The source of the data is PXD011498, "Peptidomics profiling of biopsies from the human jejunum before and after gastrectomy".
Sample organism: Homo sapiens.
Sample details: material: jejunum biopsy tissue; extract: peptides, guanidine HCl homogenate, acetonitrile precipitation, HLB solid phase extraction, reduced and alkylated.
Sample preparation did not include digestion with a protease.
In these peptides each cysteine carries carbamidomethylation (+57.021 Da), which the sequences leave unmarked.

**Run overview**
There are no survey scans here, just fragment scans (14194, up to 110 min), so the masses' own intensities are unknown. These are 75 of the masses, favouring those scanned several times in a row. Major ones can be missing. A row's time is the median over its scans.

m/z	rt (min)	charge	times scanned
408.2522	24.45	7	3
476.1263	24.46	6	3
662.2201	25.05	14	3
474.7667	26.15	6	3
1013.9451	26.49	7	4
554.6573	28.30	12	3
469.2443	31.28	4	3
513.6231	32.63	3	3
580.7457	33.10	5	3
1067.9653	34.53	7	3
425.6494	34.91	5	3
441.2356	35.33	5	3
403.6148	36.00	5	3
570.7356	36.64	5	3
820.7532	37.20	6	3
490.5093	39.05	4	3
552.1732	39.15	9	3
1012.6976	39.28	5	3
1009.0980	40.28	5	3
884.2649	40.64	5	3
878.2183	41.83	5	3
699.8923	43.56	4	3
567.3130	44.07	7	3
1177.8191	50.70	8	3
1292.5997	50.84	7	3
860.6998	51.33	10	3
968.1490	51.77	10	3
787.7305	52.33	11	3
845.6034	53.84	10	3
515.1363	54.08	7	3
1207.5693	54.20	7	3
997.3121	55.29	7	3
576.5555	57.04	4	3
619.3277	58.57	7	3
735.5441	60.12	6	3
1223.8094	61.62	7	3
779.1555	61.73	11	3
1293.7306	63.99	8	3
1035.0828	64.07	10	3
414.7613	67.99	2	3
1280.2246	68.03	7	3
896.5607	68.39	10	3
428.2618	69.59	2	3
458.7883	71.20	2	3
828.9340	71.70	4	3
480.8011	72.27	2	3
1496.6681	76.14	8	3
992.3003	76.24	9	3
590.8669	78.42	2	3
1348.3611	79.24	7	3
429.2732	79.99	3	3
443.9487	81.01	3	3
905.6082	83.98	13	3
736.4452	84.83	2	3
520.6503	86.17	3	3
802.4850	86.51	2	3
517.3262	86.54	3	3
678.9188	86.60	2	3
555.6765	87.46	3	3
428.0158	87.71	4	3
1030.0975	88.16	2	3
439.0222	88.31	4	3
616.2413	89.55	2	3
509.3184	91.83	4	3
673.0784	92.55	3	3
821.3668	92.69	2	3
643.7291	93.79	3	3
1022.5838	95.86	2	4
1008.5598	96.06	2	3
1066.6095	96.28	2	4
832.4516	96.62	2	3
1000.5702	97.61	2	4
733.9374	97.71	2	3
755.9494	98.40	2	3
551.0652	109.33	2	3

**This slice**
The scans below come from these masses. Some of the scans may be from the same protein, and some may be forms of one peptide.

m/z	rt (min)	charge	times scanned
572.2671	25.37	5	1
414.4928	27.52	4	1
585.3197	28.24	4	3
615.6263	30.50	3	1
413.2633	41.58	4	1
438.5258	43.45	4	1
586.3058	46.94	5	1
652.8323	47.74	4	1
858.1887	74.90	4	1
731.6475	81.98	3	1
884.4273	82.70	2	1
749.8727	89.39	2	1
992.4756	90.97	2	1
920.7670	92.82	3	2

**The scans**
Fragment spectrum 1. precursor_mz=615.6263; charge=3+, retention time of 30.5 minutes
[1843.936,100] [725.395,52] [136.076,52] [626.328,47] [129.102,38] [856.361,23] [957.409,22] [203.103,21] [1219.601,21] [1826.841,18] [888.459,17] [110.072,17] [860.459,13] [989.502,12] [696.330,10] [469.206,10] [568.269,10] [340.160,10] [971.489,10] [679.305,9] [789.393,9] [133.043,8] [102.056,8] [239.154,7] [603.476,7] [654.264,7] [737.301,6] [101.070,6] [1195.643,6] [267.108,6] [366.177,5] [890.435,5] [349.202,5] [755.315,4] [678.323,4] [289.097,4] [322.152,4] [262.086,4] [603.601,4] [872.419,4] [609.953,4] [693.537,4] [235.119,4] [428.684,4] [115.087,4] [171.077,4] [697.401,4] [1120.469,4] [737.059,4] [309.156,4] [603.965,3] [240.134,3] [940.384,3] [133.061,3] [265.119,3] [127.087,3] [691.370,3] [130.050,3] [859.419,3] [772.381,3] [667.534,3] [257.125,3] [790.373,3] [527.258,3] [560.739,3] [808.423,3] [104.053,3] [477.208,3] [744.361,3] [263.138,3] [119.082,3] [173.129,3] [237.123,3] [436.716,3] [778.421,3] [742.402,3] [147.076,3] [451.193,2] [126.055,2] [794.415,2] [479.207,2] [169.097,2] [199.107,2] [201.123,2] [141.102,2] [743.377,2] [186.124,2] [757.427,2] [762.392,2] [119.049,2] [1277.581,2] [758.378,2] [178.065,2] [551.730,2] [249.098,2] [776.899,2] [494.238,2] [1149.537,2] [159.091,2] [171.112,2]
Best candidate: VPRSGEVYTCQVEHPS
Reliability: firm, 99%
Protein: HLA class II histocompatibility antigen, DRB1 beta chain (HLA-DRB1, P01911) (or a close relative)
Annotation:
m/z 101.070: Imm-Q
m/z 102.056: Imm-E
m/z 110.072: Imm-H
m/z 133.043: Imm-C(cam)
m/z 136.076: Imm-Y
m/z 203.103: y2
m/z 235.119: internal-HP
m/z 237.123: internal-YT-28
m/z 249.098: internal-EH-18
m/z 262.086: internal-TC
m/z 263.138: internal-VY
m/z 265.119: internal-YT
m/z 267.108: internal-EH
m/z 289.097: internal-CQ
m/z 322.152: y3-18
m/z 340.160: y3
m/z 366.177: internal-VEH
m/z 428.684: y7^2
m/z 451.193: y4-18
m/z 469.206: y4
m/z 479.207: y8^2
m/z 494.238: internal-QVEH
m/z 527.258: internal-PRSGE
m/z 551.730: y9-18^2
m/z 560.739: y9^2
m/z 568.269: y5
m/z 609.953: prec-17^3
m/z 626.328: b6
m/z 678.323: y6-18
m/z 679.305: y6-17
m/z 696.330: y6
m/z 697.401: a7
m/z 725.395: b7
m/z 856.361: y7
m/z 860.459: a8
m/z 888.459: b8
m/z 940.384: y8-17
m/z 957.409: y8
m/z 971.489: b9-18
m/z 989.502: b9
m/z 1120.469: y9
m/z 1149.537: b10
m/z 1277.581: b11

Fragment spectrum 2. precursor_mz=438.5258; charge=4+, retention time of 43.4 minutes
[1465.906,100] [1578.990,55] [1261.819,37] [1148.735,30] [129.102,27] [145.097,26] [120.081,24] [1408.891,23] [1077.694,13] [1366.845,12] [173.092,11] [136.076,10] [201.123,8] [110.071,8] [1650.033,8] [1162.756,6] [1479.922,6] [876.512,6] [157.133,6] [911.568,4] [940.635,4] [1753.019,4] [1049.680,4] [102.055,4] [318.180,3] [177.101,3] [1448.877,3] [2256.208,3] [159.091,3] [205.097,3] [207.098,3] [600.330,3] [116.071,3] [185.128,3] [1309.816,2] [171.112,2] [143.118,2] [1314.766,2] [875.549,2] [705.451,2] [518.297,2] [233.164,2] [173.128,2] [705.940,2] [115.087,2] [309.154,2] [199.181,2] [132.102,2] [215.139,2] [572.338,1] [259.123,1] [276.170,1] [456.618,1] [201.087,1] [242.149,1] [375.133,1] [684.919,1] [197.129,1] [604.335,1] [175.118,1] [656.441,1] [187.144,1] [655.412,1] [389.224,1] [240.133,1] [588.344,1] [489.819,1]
Best candidate: TALGFLAHKRGLLVRV
Reliability: firm, 99%
Protein: Amine oxidase [flavin-containing] B (MAOB, P27338)
Annotation:
m/z 110.071: Imm-H
m/z 120.081: Imm-F
m/z 143.118: internal-LG-28
m/z 145.097: a2
m/z 157.133: internal-AL-28
m/z 171.112: internal-LG
m/z 173.092: b2
m/z 177.101: internal-GF-28
m/z 185.128: internal-AL
m/z 205.097: internal-GF
m/z 242.149: internal-ALG
m/z 318.180: internal-LGF
m/z 656.441: y6
m/z 940.635: y8
m/z 1077.694: y9
m/z 1148.735: y10
m/z 1261.819: y11
m/z 1408.891: y12
m/z 1448.877: y13-17
m/z 1465.906: y13
m/z 1578.990: y14
m/z 1650.033: y15

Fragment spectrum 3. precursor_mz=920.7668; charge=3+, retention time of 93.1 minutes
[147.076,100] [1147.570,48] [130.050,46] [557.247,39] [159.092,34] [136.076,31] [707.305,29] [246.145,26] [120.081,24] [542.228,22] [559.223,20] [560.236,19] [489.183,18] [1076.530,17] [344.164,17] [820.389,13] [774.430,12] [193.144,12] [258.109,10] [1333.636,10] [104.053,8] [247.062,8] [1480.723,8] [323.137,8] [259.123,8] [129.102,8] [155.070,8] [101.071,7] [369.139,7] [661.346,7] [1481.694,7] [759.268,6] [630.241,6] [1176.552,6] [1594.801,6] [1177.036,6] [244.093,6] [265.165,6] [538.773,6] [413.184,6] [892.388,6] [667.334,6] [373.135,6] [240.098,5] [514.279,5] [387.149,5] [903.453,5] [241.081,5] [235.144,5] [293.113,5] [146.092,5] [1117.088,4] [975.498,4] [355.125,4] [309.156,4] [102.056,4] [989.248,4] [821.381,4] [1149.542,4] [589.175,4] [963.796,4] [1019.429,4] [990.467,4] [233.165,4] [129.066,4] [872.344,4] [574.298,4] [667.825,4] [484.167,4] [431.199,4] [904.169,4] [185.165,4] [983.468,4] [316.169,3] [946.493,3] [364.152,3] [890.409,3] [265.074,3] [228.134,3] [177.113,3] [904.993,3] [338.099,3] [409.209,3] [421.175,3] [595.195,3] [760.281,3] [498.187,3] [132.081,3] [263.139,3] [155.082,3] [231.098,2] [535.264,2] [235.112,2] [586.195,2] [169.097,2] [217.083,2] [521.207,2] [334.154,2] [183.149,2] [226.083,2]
Best candidate: (+42.01)-AMVSEFLKQAWFIENEEQEYVQ
Reliability: firm, 99%
Protein: Annexin A1 (ANXA1, P04083)
Annotation:
m/z 101.071: Imm-Q
m/z 102.056: Imm-E
m/z 104.053: Imm-M
m/z 120.081: Imm-F
m/z 129.066: y1-18
m/z 130.050: y1-17
m/z 136.076: Imm-Y
m/z 147.076: y1
m/z 159.092: Imm-W
m/z 217.083: internal-SE
m/z 226.083: internal-EN-18
m/z 228.134: y2-18
m/z 235.144: internal-YV-28
m/z 240.098: internal-EQ-18
m/z 244.093: internal-EN
m/z 246.145: y2
m/z 258.109: internal-EQ
m/z 263.139: internal-YV
m/z 293.113: internal-EY
m/z 316.169: a3
m/z 334.154: internal-WF
m/z 344.164: b3
m/z 355.125: internal-ENE-18
m/z 364.152: internal-SEF
m/z 369.139: internal-EEQ-18
m/z 373.135: internal-ENE
m/z 387.149: internal-EEQ
m/z 409.209: y3
m/z 413.184: b4-18
m/z 431.199: b4
m/z 514.279: internal-KQAW
m/z 538.773: b9^2
m/z 542.228: b5-18
m/z 560.236: b5
m/z 574.298: b10^2
m/z 667.334: b11^2
m/z 707.305: b6
m/z 820.389: b7
m/z 983.468: b16^2
m/z 1076.530: b9
m/z 1147.570: b10
m/z 1176.552: b19^2
m/z 1333.636: b11
m/z 1480.723: b12

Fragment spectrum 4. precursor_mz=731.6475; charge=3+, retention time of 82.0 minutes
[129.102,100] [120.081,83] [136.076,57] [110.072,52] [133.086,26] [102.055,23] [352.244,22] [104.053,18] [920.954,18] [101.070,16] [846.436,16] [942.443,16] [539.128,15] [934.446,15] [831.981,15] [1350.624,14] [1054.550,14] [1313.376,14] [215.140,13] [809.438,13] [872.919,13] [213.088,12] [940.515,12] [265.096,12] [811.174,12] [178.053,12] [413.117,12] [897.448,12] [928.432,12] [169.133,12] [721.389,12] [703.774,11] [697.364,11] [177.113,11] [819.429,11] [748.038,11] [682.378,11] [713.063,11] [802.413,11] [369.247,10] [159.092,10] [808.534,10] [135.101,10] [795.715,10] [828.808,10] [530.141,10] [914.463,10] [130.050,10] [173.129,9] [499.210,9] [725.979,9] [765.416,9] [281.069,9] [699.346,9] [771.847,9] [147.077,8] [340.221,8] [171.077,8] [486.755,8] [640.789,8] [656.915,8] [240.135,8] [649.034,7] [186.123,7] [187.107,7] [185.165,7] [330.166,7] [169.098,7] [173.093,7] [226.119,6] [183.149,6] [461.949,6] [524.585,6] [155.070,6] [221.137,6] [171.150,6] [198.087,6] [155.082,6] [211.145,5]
Best candidate: no reliable match

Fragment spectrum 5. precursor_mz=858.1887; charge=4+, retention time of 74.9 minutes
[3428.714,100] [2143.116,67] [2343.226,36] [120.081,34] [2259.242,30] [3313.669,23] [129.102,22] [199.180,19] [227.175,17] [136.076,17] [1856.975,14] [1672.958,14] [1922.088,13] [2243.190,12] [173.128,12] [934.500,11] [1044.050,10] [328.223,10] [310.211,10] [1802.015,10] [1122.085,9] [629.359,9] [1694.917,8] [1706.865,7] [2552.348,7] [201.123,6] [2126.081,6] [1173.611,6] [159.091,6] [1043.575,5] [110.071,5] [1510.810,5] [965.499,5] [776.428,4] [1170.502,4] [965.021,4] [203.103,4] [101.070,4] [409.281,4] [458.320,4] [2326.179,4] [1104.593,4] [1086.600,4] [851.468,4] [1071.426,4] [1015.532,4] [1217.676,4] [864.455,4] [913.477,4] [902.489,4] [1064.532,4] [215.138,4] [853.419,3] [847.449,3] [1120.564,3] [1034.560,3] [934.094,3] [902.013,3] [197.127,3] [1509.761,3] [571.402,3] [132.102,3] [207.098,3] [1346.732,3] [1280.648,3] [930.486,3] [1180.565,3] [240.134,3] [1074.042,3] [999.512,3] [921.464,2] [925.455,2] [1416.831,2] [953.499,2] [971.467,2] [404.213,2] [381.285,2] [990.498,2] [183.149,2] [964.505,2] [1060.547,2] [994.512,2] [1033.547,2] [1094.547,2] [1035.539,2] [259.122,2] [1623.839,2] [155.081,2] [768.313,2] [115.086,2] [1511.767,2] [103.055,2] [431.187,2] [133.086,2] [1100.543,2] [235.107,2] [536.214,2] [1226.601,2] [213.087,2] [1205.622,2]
Best candidate: KWPRQYEWFFMKMRIEHIWLQKWY
Reliability: tentative, 45%
Competing matches: KLWESFKNEKYSKRRYCHCRERQKL (speculative, 15%)
More than one peptide fits the precursor and some of the fragments.
Protein: Protein CREG2 (CREG2, Q8IUH2), if the peptide is right
Annotation (first sequence):
m/z 101.070: Imm-Q
m/z 110.071: Imm-H
m/z 120.081: Imm-F
m/z 136.076: Imm-Y
m/z 159.091: Imm-W
m/z 971.467: b7-17
m/z 1064.532: b15^2
m/z 1120.564: b16-17^2
m/z 1173.611: y8
m/z 1509.761: y21^2

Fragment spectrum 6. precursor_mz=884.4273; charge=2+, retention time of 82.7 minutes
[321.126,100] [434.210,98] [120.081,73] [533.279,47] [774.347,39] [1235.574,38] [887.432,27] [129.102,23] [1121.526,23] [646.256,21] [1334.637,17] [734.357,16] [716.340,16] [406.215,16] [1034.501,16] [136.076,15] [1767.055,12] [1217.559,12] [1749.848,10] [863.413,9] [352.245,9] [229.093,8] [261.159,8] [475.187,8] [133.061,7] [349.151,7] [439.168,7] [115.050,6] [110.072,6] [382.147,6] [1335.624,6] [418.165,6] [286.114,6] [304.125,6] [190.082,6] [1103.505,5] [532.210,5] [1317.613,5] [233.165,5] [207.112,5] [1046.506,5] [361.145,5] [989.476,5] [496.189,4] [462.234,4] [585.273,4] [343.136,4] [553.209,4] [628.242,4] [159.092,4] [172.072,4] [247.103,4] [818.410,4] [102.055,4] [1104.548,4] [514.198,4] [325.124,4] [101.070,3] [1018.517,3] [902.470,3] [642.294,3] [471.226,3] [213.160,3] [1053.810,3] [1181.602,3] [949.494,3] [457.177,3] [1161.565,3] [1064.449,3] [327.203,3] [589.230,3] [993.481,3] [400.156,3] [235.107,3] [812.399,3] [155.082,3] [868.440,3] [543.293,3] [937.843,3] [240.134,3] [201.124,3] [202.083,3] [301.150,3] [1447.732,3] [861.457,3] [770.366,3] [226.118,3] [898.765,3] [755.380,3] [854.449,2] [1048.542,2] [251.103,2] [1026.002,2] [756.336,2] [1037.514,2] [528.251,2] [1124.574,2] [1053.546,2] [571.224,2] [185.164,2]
Best candidate: (+42.01)-MFLVNSFLKGGGGGGGGGGG
Reliability: firm, 99%
Protein: Calpain small subunit 1 (CAPNS1, P04632)
Annotation:
m/z 115.050: y2-18
m/z 120.081: Imm-F
m/z 133.061: y2
m/z 172.072: y3-18
m/z 185.164: internal-LV-28
m/z 190.082: y3
m/z 202.083: internal-NS
m/z 207.112: internal-SF-28
m/z 213.160: internal-LV
m/z 229.093: y4-18
m/z 233.165: internal-FL-28
m/z 235.107: internal-SF
m/z 247.103: y4
m/z 261.159: internal-FL
m/z 301.150: internal-VNS
m/z 304.125: y5
m/z 321.126: b2
m/z 327.203: internal-LVN
m/z 349.151: internal-NSF
m/z 361.145: y6
m/z 406.215: a3
m/z 418.165: y7
m/z 434.210: b3
m/z 462.234: internal-NSFL
m/z 475.187: y8
m/z 532.210: y9
m/z 533.279: b4
m/z 589.230: y10
m/z 646.256: y11
m/z 716.340: b6-18
m/z 734.357: b6
m/z 774.347: y12
m/z 818.410: b18^2
m/z 863.413: b7-18
m/z 887.432: y13
m/z 1034.501: y14
m/z 1103.505: y15-18
m/z 1121.526: y15
m/z 1217.559: y16-18
m/z 1235.574: y16
m/z 1317.613: y17-17
m/z 1334.637: y17
m/z 1447.732: y18

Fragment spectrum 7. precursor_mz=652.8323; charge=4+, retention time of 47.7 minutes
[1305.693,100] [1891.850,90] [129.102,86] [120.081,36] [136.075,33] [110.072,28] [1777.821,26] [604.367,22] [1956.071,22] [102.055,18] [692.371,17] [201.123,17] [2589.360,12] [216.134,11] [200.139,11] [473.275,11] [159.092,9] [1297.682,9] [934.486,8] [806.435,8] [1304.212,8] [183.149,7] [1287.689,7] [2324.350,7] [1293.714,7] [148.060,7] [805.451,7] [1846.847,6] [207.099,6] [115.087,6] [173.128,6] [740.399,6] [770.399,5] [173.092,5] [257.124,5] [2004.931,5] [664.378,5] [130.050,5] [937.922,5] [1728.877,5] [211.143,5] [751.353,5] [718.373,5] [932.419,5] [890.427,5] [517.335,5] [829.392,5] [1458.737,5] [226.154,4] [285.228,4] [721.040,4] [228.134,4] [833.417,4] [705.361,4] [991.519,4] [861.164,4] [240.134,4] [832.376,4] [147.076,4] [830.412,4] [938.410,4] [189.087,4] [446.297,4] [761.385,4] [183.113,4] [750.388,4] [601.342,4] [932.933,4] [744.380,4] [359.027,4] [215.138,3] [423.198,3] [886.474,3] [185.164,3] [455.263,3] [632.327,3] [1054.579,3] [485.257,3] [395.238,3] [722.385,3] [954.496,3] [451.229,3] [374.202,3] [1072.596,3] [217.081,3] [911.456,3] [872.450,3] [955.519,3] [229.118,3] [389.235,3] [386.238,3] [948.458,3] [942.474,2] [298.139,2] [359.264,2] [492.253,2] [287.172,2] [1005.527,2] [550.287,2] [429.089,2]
Best candidate: ATYRSLLEGQEDHYNNLSASKVL
Reliability: firm, 99%
Protein: Keratin, type I cytoskeletal 19 (KRT19, P08727) (or a close relative)
Annotation:
m/z 102.055: Imm-E
m/z 110.072: Imm-H
m/z 136.075: Imm-Y
m/z 173.092: b2
m/z 215.138: y4-17^2
m/z 287.172: internal-ASK
m/z 359.264: y3
m/z 374.202: internal-SASK
m/z 386.238: internal-ASKV
m/z 446.297: y4
m/z 473.275: y9^2
m/z 492.253: b4
m/z 517.335: y5
m/z 604.367: y6
m/z 664.378: a6
m/z 692.371: b6
m/z 805.451: b7
m/z 829.392: y15-17^2
m/z 832.376: b14^2
m/z 934.486: b8
m/z 937.922: b16-17^2
m/z 991.519: b9
m/z 1777.821: b15
m/z 1891.850: b16
m/z 2004.931: b17

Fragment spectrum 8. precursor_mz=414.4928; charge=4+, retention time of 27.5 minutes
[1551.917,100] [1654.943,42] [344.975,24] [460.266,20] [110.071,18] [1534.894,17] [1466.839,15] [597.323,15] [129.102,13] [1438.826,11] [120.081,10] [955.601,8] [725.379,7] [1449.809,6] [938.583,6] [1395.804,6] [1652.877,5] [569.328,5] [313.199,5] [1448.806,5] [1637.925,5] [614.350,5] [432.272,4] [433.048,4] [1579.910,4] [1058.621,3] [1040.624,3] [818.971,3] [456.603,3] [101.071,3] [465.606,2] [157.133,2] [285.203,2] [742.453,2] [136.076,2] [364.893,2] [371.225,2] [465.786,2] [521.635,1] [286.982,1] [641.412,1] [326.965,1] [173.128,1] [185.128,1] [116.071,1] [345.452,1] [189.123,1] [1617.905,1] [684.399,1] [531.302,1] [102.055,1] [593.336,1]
Best candidate: RGVFHQTVSRKVALG
Reliability: firm, 99%
Protein: Collagen alpha-1(VI) chain (COL6A1, P12109)
Annotation:
m/z 101.071: Imm-Q
m/z 110.071: Imm-H
m/z 120.081: Imm-F
m/z 189.123: y2
m/z 285.203: a3
m/z 313.199: b3
m/z 432.272: a4
m/z 460.266: b4
m/z 465.786: y9^2
m/z 569.328: a5
m/z 597.323: b5
m/z 725.379: b6
m/z 1040.624: y10-18
m/z 1058.621: y10
m/z 1395.804: b12
m/z 1438.826: a13
m/z 1448.806: b13-18
m/z 1449.809: b13-17
m/z 1466.839: b13
m/z 1551.917: a14
m/z 1579.910: b14
m/z 1654.943: prec

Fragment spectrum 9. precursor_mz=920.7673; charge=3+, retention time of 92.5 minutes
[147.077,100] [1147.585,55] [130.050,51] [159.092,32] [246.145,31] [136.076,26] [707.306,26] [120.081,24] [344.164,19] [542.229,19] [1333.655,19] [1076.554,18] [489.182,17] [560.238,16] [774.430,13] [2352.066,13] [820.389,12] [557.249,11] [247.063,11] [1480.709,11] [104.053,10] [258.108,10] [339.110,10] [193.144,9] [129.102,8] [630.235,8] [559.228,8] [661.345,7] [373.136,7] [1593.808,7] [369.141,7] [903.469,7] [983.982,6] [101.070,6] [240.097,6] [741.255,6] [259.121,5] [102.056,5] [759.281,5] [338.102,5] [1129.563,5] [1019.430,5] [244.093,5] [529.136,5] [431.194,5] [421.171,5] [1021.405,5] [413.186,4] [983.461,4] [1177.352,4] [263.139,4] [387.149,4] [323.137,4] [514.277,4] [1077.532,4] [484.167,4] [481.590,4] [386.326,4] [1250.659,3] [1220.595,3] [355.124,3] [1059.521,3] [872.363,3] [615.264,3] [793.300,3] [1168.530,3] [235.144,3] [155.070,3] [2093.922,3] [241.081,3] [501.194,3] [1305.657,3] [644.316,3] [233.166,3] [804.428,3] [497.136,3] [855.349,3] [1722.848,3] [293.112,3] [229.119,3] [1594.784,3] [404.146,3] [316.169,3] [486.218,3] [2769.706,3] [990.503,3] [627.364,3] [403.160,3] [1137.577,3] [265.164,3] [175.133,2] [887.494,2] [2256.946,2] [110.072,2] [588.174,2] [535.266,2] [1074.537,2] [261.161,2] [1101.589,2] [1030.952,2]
Same precursor as scan 3. Recurring here: that scan's b7, b9, b10, b11, b12, b16^2, y1 and y2.
Best candidate: (+42.01)-AMVSEFLKQAWFIENEEQEYVQ
Reliability: firm, 99%
Protein: Annexin A1 (ANXA1, P04083)
Annotation:
m/z 101.070: Imm-Q
m/z 102.056: Imm-E
m/z 104.053: Imm-M
m/z 120.081: Imm-F
m/z 130.050: y1-17
m/z 136.076: Imm-Y
m/z 147.077: y1
m/z 159.092: Imm-W
m/z 229.119: y2-17
m/z 233.166: internal-FL-28
m/z 235.144: internal-YV-28
m/z 240.097: internal-EQ-18
m/z 244.093: internal-EN
m/z 246.145: y2
m/z 258.108: internal-EQ
m/z 261.161: internal-FL
m/z 263.139: internal-YV
m/z 293.112: internal-EY
m/z 316.169: a3
m/z 344.164: b3
m/z 355.124: internal-ENE-18
m/z 369.141: internal-EEQ-18
m/z 373.136: internal-ENE
m/z 387.149: internal-EEQ
m/z 403.160: internal-QEY-18
m/z 413.186: b4-18
m/z 421.171: internal-QEY
m/z 431.194: b4
m/z 486.218: internal-IENE
m/z 501.194: internal-NEEQ
m/z 514.277: internal-KQAW
m/z 542.229: b5-18
m/z 560.238: b5
m/z 707.306: b6
m/z 820.389: b7
m/z 983.461: b16^2
m/z 1021.405: y8-17
m/z 1059.521: b9-17
m/z 1076.554: b9
m/z 1129.563: b10-18
m/z 1147.585: b10
m/z 1305.657: a11
m/z 1333.655: b11
m/z 1480.709: b12
m/z 1593.808: b13
m/z 1722.848: b14
m/z 2352.066: b19

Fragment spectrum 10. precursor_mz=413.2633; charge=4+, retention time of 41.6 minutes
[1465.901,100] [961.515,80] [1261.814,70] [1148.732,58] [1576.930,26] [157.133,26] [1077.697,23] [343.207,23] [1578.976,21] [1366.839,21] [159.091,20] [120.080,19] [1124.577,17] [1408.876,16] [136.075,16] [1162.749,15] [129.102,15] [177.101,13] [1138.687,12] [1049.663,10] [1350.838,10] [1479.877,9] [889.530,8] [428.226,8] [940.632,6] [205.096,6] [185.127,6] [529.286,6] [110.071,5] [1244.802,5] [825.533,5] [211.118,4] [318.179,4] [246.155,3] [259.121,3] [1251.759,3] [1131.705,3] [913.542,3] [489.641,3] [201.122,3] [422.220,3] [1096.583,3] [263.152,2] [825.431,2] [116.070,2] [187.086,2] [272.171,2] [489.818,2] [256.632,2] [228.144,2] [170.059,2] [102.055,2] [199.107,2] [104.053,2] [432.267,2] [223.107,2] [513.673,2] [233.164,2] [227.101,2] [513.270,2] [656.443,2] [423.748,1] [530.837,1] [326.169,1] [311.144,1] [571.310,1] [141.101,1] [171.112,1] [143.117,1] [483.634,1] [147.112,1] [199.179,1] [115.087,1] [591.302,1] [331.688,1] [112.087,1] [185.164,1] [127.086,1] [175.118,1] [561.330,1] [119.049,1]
Relative to scan 2, this peptide measures about 101.05 Da lighter. Shared peaks include scan 2's y6, y8, y9, y10, y11, y12, y13 and y14.
Best candidate: ALGFLAHKRGLLVRV
Reliability: firm, 99%
Protein: Amine oxidase [flavin-containing] B (MAOB, P27338)
Annotation:
m/z 110.071: Imm-H
m/z 112.087: Imm-R-17
m/z 120.080: Imm-F
m/z 143.117: internal-LG-28
m/z 157.133: a2
m/z 171.112: internal-LG
m/z 177.101: internal-GF-28
m/z 185.127: b2
m/z 205.096: internal-GF
m/z 318.179: internal-LGF
m/z 530.837: y9-17^2
m/z 656.443: y6
m/z 940.632: y8
m/z 1077.697: y9
m/z 1131.705: y10-17
m/z 1148.732: y10
m/z 1244.802: y11-17
m/z 1261.814: y11
m/z 1408.876: y12
m/z 1465.901: y13
m/z 1578.976: y14

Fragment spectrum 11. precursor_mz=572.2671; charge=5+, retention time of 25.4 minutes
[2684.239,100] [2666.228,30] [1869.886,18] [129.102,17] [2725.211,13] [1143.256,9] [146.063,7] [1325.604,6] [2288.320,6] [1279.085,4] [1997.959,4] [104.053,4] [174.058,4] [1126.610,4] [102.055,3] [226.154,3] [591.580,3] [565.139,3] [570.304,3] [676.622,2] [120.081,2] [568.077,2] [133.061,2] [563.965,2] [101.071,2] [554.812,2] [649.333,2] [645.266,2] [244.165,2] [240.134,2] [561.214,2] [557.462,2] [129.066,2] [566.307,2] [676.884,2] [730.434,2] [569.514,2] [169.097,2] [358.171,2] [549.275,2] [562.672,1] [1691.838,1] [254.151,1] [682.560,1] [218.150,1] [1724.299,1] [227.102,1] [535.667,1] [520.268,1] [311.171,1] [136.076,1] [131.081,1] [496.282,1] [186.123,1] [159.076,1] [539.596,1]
Best candidate: (+42.01)-MQRADSEQPSKRPRCDDSPRTPSN
Reliability: tentative, 60%
Protein: Deoxynucleoside triphosphate triphosphohydrolase SAMHD1 (SAMHD1, Q9Y3Z3), if the peptide is right
Annotation:
m/z 101.071: Imm-Q
m/z 102.055: Imm-E
m/z 104.053: Imm-M
m/z 133.061: y1
m/z 146.063: a1
m/z 174.058: b1
m/z 1691.838: b14-18
m/z 1869.886: b15
m/z 1997.959: y17
m/z 2666.228: y23-18
m/z 2684.239: y23
m/z 2725.211: b23

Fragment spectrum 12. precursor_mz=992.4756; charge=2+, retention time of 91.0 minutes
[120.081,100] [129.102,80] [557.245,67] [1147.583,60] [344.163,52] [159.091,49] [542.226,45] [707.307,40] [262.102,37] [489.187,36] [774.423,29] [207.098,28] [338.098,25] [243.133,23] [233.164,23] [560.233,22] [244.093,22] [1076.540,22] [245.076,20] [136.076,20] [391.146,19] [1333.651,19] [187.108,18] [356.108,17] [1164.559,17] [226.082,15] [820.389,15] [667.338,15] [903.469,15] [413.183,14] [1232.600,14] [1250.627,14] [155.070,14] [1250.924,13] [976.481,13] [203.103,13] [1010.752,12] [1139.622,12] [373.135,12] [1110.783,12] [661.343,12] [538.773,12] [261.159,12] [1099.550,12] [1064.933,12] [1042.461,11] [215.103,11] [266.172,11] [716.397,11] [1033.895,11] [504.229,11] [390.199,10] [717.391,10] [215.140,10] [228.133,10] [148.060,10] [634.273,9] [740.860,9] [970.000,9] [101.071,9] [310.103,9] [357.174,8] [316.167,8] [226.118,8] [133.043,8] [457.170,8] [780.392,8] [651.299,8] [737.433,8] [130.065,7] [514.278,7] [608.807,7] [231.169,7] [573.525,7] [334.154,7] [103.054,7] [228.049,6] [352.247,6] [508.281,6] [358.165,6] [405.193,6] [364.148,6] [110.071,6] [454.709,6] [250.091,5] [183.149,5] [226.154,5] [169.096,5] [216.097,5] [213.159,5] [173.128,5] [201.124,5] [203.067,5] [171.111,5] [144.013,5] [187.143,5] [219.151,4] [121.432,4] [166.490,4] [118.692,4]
Relative to scan 3, this peptide measures about 776.34 Da lighter. Shared peaks include that scan's b5, b6, b7, b9, b9^2, b10, b11 and b11^2.
Best candidate: (+42.01)-AMVSEFLKQAWFIENE
Reliability: firm, 99%
Protein: Annexin A1 (ANXA1, P04083)
Annotation:
m/z 101.071: Imm-Q
m/z 120.081: Imm-F
m/z 148.060: y1
m/z 159.091: Imm-W
m/z 169.096: internal-VS-18
m/z 187.108: internal-VS
m/z 215.140: internal-IE-28
m/z 233.164: internal-FL-28
m/z 243.133: internal-IE
m/z 244.093: y2-18
m/z 245.076: y2-17
m/z 261.159: internal-FL
m/z 262.102: y2
m/z 316.167: a3
m/z 334.154: internal-WF
m/z 344.163: b3
m/z 357.174: internal-IEN
m/z 364.148: internal-SEF
m/z 373.135: y3-18
m/z 390.199: internal-EFL
m/z 391.146: y3
m/z 405.193: internal-AWF
m/z 413.183: b4-18
m/z 504.229: y4
m/z 514.278: internal-KQAW
m/z 538.773: b9^2
m/z 542.226: b5-18
m/z 560.233: b5
m/z 634.273: y5-17
m/z 651.299: y5
m/z 667.338: b11^2
m/z 707.307: b6
m/z 740.860: b12^2
m/z 820.389: b7
m/z 1076.540: b9
m/z 1147.583: b10
m/z 1164.559: y9
m/z 1333.651: b11

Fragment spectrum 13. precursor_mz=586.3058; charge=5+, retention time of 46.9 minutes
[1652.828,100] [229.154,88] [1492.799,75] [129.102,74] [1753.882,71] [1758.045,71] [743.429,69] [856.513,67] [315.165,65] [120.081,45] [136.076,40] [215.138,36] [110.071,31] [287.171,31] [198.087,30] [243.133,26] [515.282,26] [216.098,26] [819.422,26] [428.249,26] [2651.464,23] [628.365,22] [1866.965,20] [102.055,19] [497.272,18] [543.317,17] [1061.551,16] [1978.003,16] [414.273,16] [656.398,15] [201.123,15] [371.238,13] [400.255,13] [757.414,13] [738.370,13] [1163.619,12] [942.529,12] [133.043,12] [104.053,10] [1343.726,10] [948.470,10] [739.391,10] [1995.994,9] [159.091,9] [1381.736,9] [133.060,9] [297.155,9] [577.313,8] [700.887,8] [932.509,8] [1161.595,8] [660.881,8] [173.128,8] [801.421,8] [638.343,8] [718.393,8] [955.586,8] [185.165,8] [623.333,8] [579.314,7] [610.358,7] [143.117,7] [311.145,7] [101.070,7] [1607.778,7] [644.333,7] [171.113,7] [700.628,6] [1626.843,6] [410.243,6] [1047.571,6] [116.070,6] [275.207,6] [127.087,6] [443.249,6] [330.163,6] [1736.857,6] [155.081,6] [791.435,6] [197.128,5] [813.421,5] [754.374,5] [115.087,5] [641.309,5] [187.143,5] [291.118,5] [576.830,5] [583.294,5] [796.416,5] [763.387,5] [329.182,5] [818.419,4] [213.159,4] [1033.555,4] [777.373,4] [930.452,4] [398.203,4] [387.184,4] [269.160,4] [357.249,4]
Best candidate: IEGDKLYLELTCGDQVCRQVFKKK
Reliability: good, 90%
Protein: Retinol-binding protein 2 (RBP2, P50120)
Annotation:
m/z 101.070: Imm-Q
m/z 102.055: Imm-E
m/z 120.081: Imm-F
m/z 129.102: y1-18
m/z 133.043: Imm-C(cam)
m/z 136.076: Imm-Y
m/z 215.138: a2
m/z 243.133: b2
m/z 275.207: y2
m/z 638.343: b11^2
m/z 660.881: y10^2
m/z 718.393: y11^2
m/z 819.422: b7
m/z 932.509: b8
m/z 1033.555: a9
m/z 1061.551: b9
m/z 1492.799: y12
m/z 1652.828: y13
m/z 1736.857: y14-17
m/z 1753.882: y14
m/z 1866.965: y15
m/z 1978.003: y16-18
m/z 1995.994: y16

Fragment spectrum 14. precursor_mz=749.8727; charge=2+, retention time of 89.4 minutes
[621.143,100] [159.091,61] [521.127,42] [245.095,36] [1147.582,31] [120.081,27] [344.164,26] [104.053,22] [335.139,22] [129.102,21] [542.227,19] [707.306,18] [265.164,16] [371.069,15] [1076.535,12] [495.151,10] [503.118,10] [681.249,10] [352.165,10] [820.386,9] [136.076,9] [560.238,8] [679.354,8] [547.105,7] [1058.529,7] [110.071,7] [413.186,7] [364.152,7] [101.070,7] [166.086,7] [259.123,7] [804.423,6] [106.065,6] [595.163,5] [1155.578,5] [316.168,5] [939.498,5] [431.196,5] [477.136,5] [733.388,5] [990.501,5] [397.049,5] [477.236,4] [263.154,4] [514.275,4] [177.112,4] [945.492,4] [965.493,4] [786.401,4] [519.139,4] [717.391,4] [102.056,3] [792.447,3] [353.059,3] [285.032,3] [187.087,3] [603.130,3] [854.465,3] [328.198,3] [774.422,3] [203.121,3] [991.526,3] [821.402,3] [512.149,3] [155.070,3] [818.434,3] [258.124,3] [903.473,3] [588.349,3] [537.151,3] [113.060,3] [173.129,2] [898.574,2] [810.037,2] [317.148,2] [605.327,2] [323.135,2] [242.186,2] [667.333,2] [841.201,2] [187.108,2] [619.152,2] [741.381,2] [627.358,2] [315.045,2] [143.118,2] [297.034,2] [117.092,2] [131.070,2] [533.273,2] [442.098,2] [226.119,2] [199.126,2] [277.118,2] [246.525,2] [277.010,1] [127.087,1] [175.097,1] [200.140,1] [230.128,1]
Compared with scan 12, the neutral mass is about 485.21 Da lighter. The peaks in common include that scan's b3, b5, b6, b7, b9, b10 and b11^2. Shifted by that mass: that scan's y9 to 679.354 (y5 here).
Best candidate: (+42.01)-AMVSEFLKQAWF
Reliability: firm, 99%
Protein: Annexin A1 (ANXA1, P04083)
Annotation:
m/z 101.070: Imm-Q
m/z 102.056: Imm-E
m/z 104.053: Imm-M
m/z 120.081: Imm-F
m/z 159.091: Imm-W
m/z 166.086: y1
m/z 187.108: internal-VS
m/z 230.128: internal-AW-28
m/z 242.186: internal-LK
m/z 245.095: b2
m/z 258.124: internal-AW
m/z 277.118: internal-EF
m/z 316.168: a3
m/z 328.198: internal-KQA
m/z 344.164: b3
m/z 352.165: y2
m/z 364.152: internal-SEF
m/z 413.186: b4-18
m/z 431.196: b4
m/z 477.236: internal-SEFL
m/z 514.275: internal-KQAW
m/z 542.227: b5-18
m/z 560.238: b5
m/z 667.333: b11^2
m/z 679.354: y5
m/z 707.306: b6
m/z 792.447: y6
m/z 820.386: b7
m/z 1058.529: b9-18
m/z 1076.535: b9
m/z 1147.582: b10
m/z 1155.578: y9

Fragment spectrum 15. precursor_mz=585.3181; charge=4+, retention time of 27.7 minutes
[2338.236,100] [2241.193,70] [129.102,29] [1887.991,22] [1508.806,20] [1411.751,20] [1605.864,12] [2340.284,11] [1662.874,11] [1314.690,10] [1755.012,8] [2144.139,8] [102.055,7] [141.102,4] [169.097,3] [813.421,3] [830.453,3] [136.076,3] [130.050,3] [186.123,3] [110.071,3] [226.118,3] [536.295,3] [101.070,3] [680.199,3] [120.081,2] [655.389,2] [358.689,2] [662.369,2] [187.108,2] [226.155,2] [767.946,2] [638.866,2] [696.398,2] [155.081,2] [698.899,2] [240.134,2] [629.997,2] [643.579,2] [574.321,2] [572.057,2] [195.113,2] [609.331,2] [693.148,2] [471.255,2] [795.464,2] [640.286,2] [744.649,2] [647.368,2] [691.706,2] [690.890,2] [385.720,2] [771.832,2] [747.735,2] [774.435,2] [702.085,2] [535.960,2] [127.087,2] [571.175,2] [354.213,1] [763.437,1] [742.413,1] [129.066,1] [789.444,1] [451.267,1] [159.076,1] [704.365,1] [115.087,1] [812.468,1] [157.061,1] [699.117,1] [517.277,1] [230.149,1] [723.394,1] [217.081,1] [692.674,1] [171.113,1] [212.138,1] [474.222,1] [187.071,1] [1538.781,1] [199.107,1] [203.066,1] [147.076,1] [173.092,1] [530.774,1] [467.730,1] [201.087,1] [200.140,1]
Best candidate: PPAGKPQGPPPPPQGGRPPRPAQG
Reliability: good, 90%
Protein: Basic salivary proline-rich protein 4 (PRB4, P10163)
Annotation:
m/z 101.070: Imm-Q
m/z 127.087: internal-GP-28
m/z 129.066: internal-AG
m/z 141.102: internal-PA-28
m/z 155.081: internal-GP
m/z 169.097: internal-PA
m/z 186.123: internal-GK
m/z 187.071: y2-17
m/z 195.113: b2
m/z 226.118: internal-PQ
m/z 226.155: internal-KP
m/z 354.213: internal-KPQ
m/z 358.689: b8-17^2
m/z 451.267: b5
m/z 471.255: y14^3
m/z 517.277: internal-PPPPQ
m/z 535.960: y16^3
m/z 536.295: y16^3 M+1
m/z 609.331: y12^2
m/z 629.997: y19^3
m/z 691.706: y21^3
m/z 747.735: y23^3
m/z 813.421: b9-17
m/z 830.453: b9
m/z 1314.690: y13
m/z 1411.751: y14
m/z 1508.806: y15
m/z 1605.864: y16
m/z 1662.874: y17
m/z 1887.991: y19
m/z 2144.139: y22
m/z 2241.193: y23
m/z 2338.236: prec

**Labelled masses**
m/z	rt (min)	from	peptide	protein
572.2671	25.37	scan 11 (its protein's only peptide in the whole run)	(+42.01)-MQRADSEQPSKRPRCDDSPRTPSN (uncertain)	SAMHD1, if the peptide is right (rests on one peptide)
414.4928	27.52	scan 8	RGVFHQTVSRKVALG	COL6A1
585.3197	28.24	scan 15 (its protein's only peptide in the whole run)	PPAGKPQGPPPPPQGGRPPRPAQG	PRB4 (rests on one peptide)
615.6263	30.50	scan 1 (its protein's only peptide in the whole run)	VPRSGEVYTCQVEHPS	HLA-DRB1 (or a close relative) (rests on one peptide)
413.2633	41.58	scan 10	ALGFLAHKRGLLVRV	MAOB
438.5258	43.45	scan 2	TALGFLAHKRGLLVRV	MAOB
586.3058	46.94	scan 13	IEGDKLYLELTCGDQVCRQVFKKK	RBP2
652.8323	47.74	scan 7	ATYRSLLEGQEDHYNNLSASKVL	KRT19 (or a close relative)
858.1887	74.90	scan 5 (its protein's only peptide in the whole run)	KWPRQYEWFFMKMRIEHIWLQKWY (only a guess)	CREG2, if the peptide is right (rests on one peptide)
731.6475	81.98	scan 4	not assigned	-
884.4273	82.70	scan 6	(+42.01)-MFLVNSFLKGGGGGGGGGGG	CAPNS1
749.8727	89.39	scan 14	(+42.01)-AMVSEFLKQAWF	ANXA1
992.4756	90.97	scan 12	(+42.01)-AMVSEFLKQAWFIENE	ANXA1
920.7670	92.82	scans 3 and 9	(+42.01)-AMVSEFLKQAWFIENEEQEYVQ	ANXA1

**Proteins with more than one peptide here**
- Scans 2 and 10: 2 peptides of Amine oxidase [flavin-containing] B (MAOB, P27338). These scans cover residues 505-520 of its 520 residues.
- Scans 3, 9, 12 and 14: 3 peptides of Annexin A1 (ANXA1, P04083). These scans cover residues 2-23 of its 346 residues.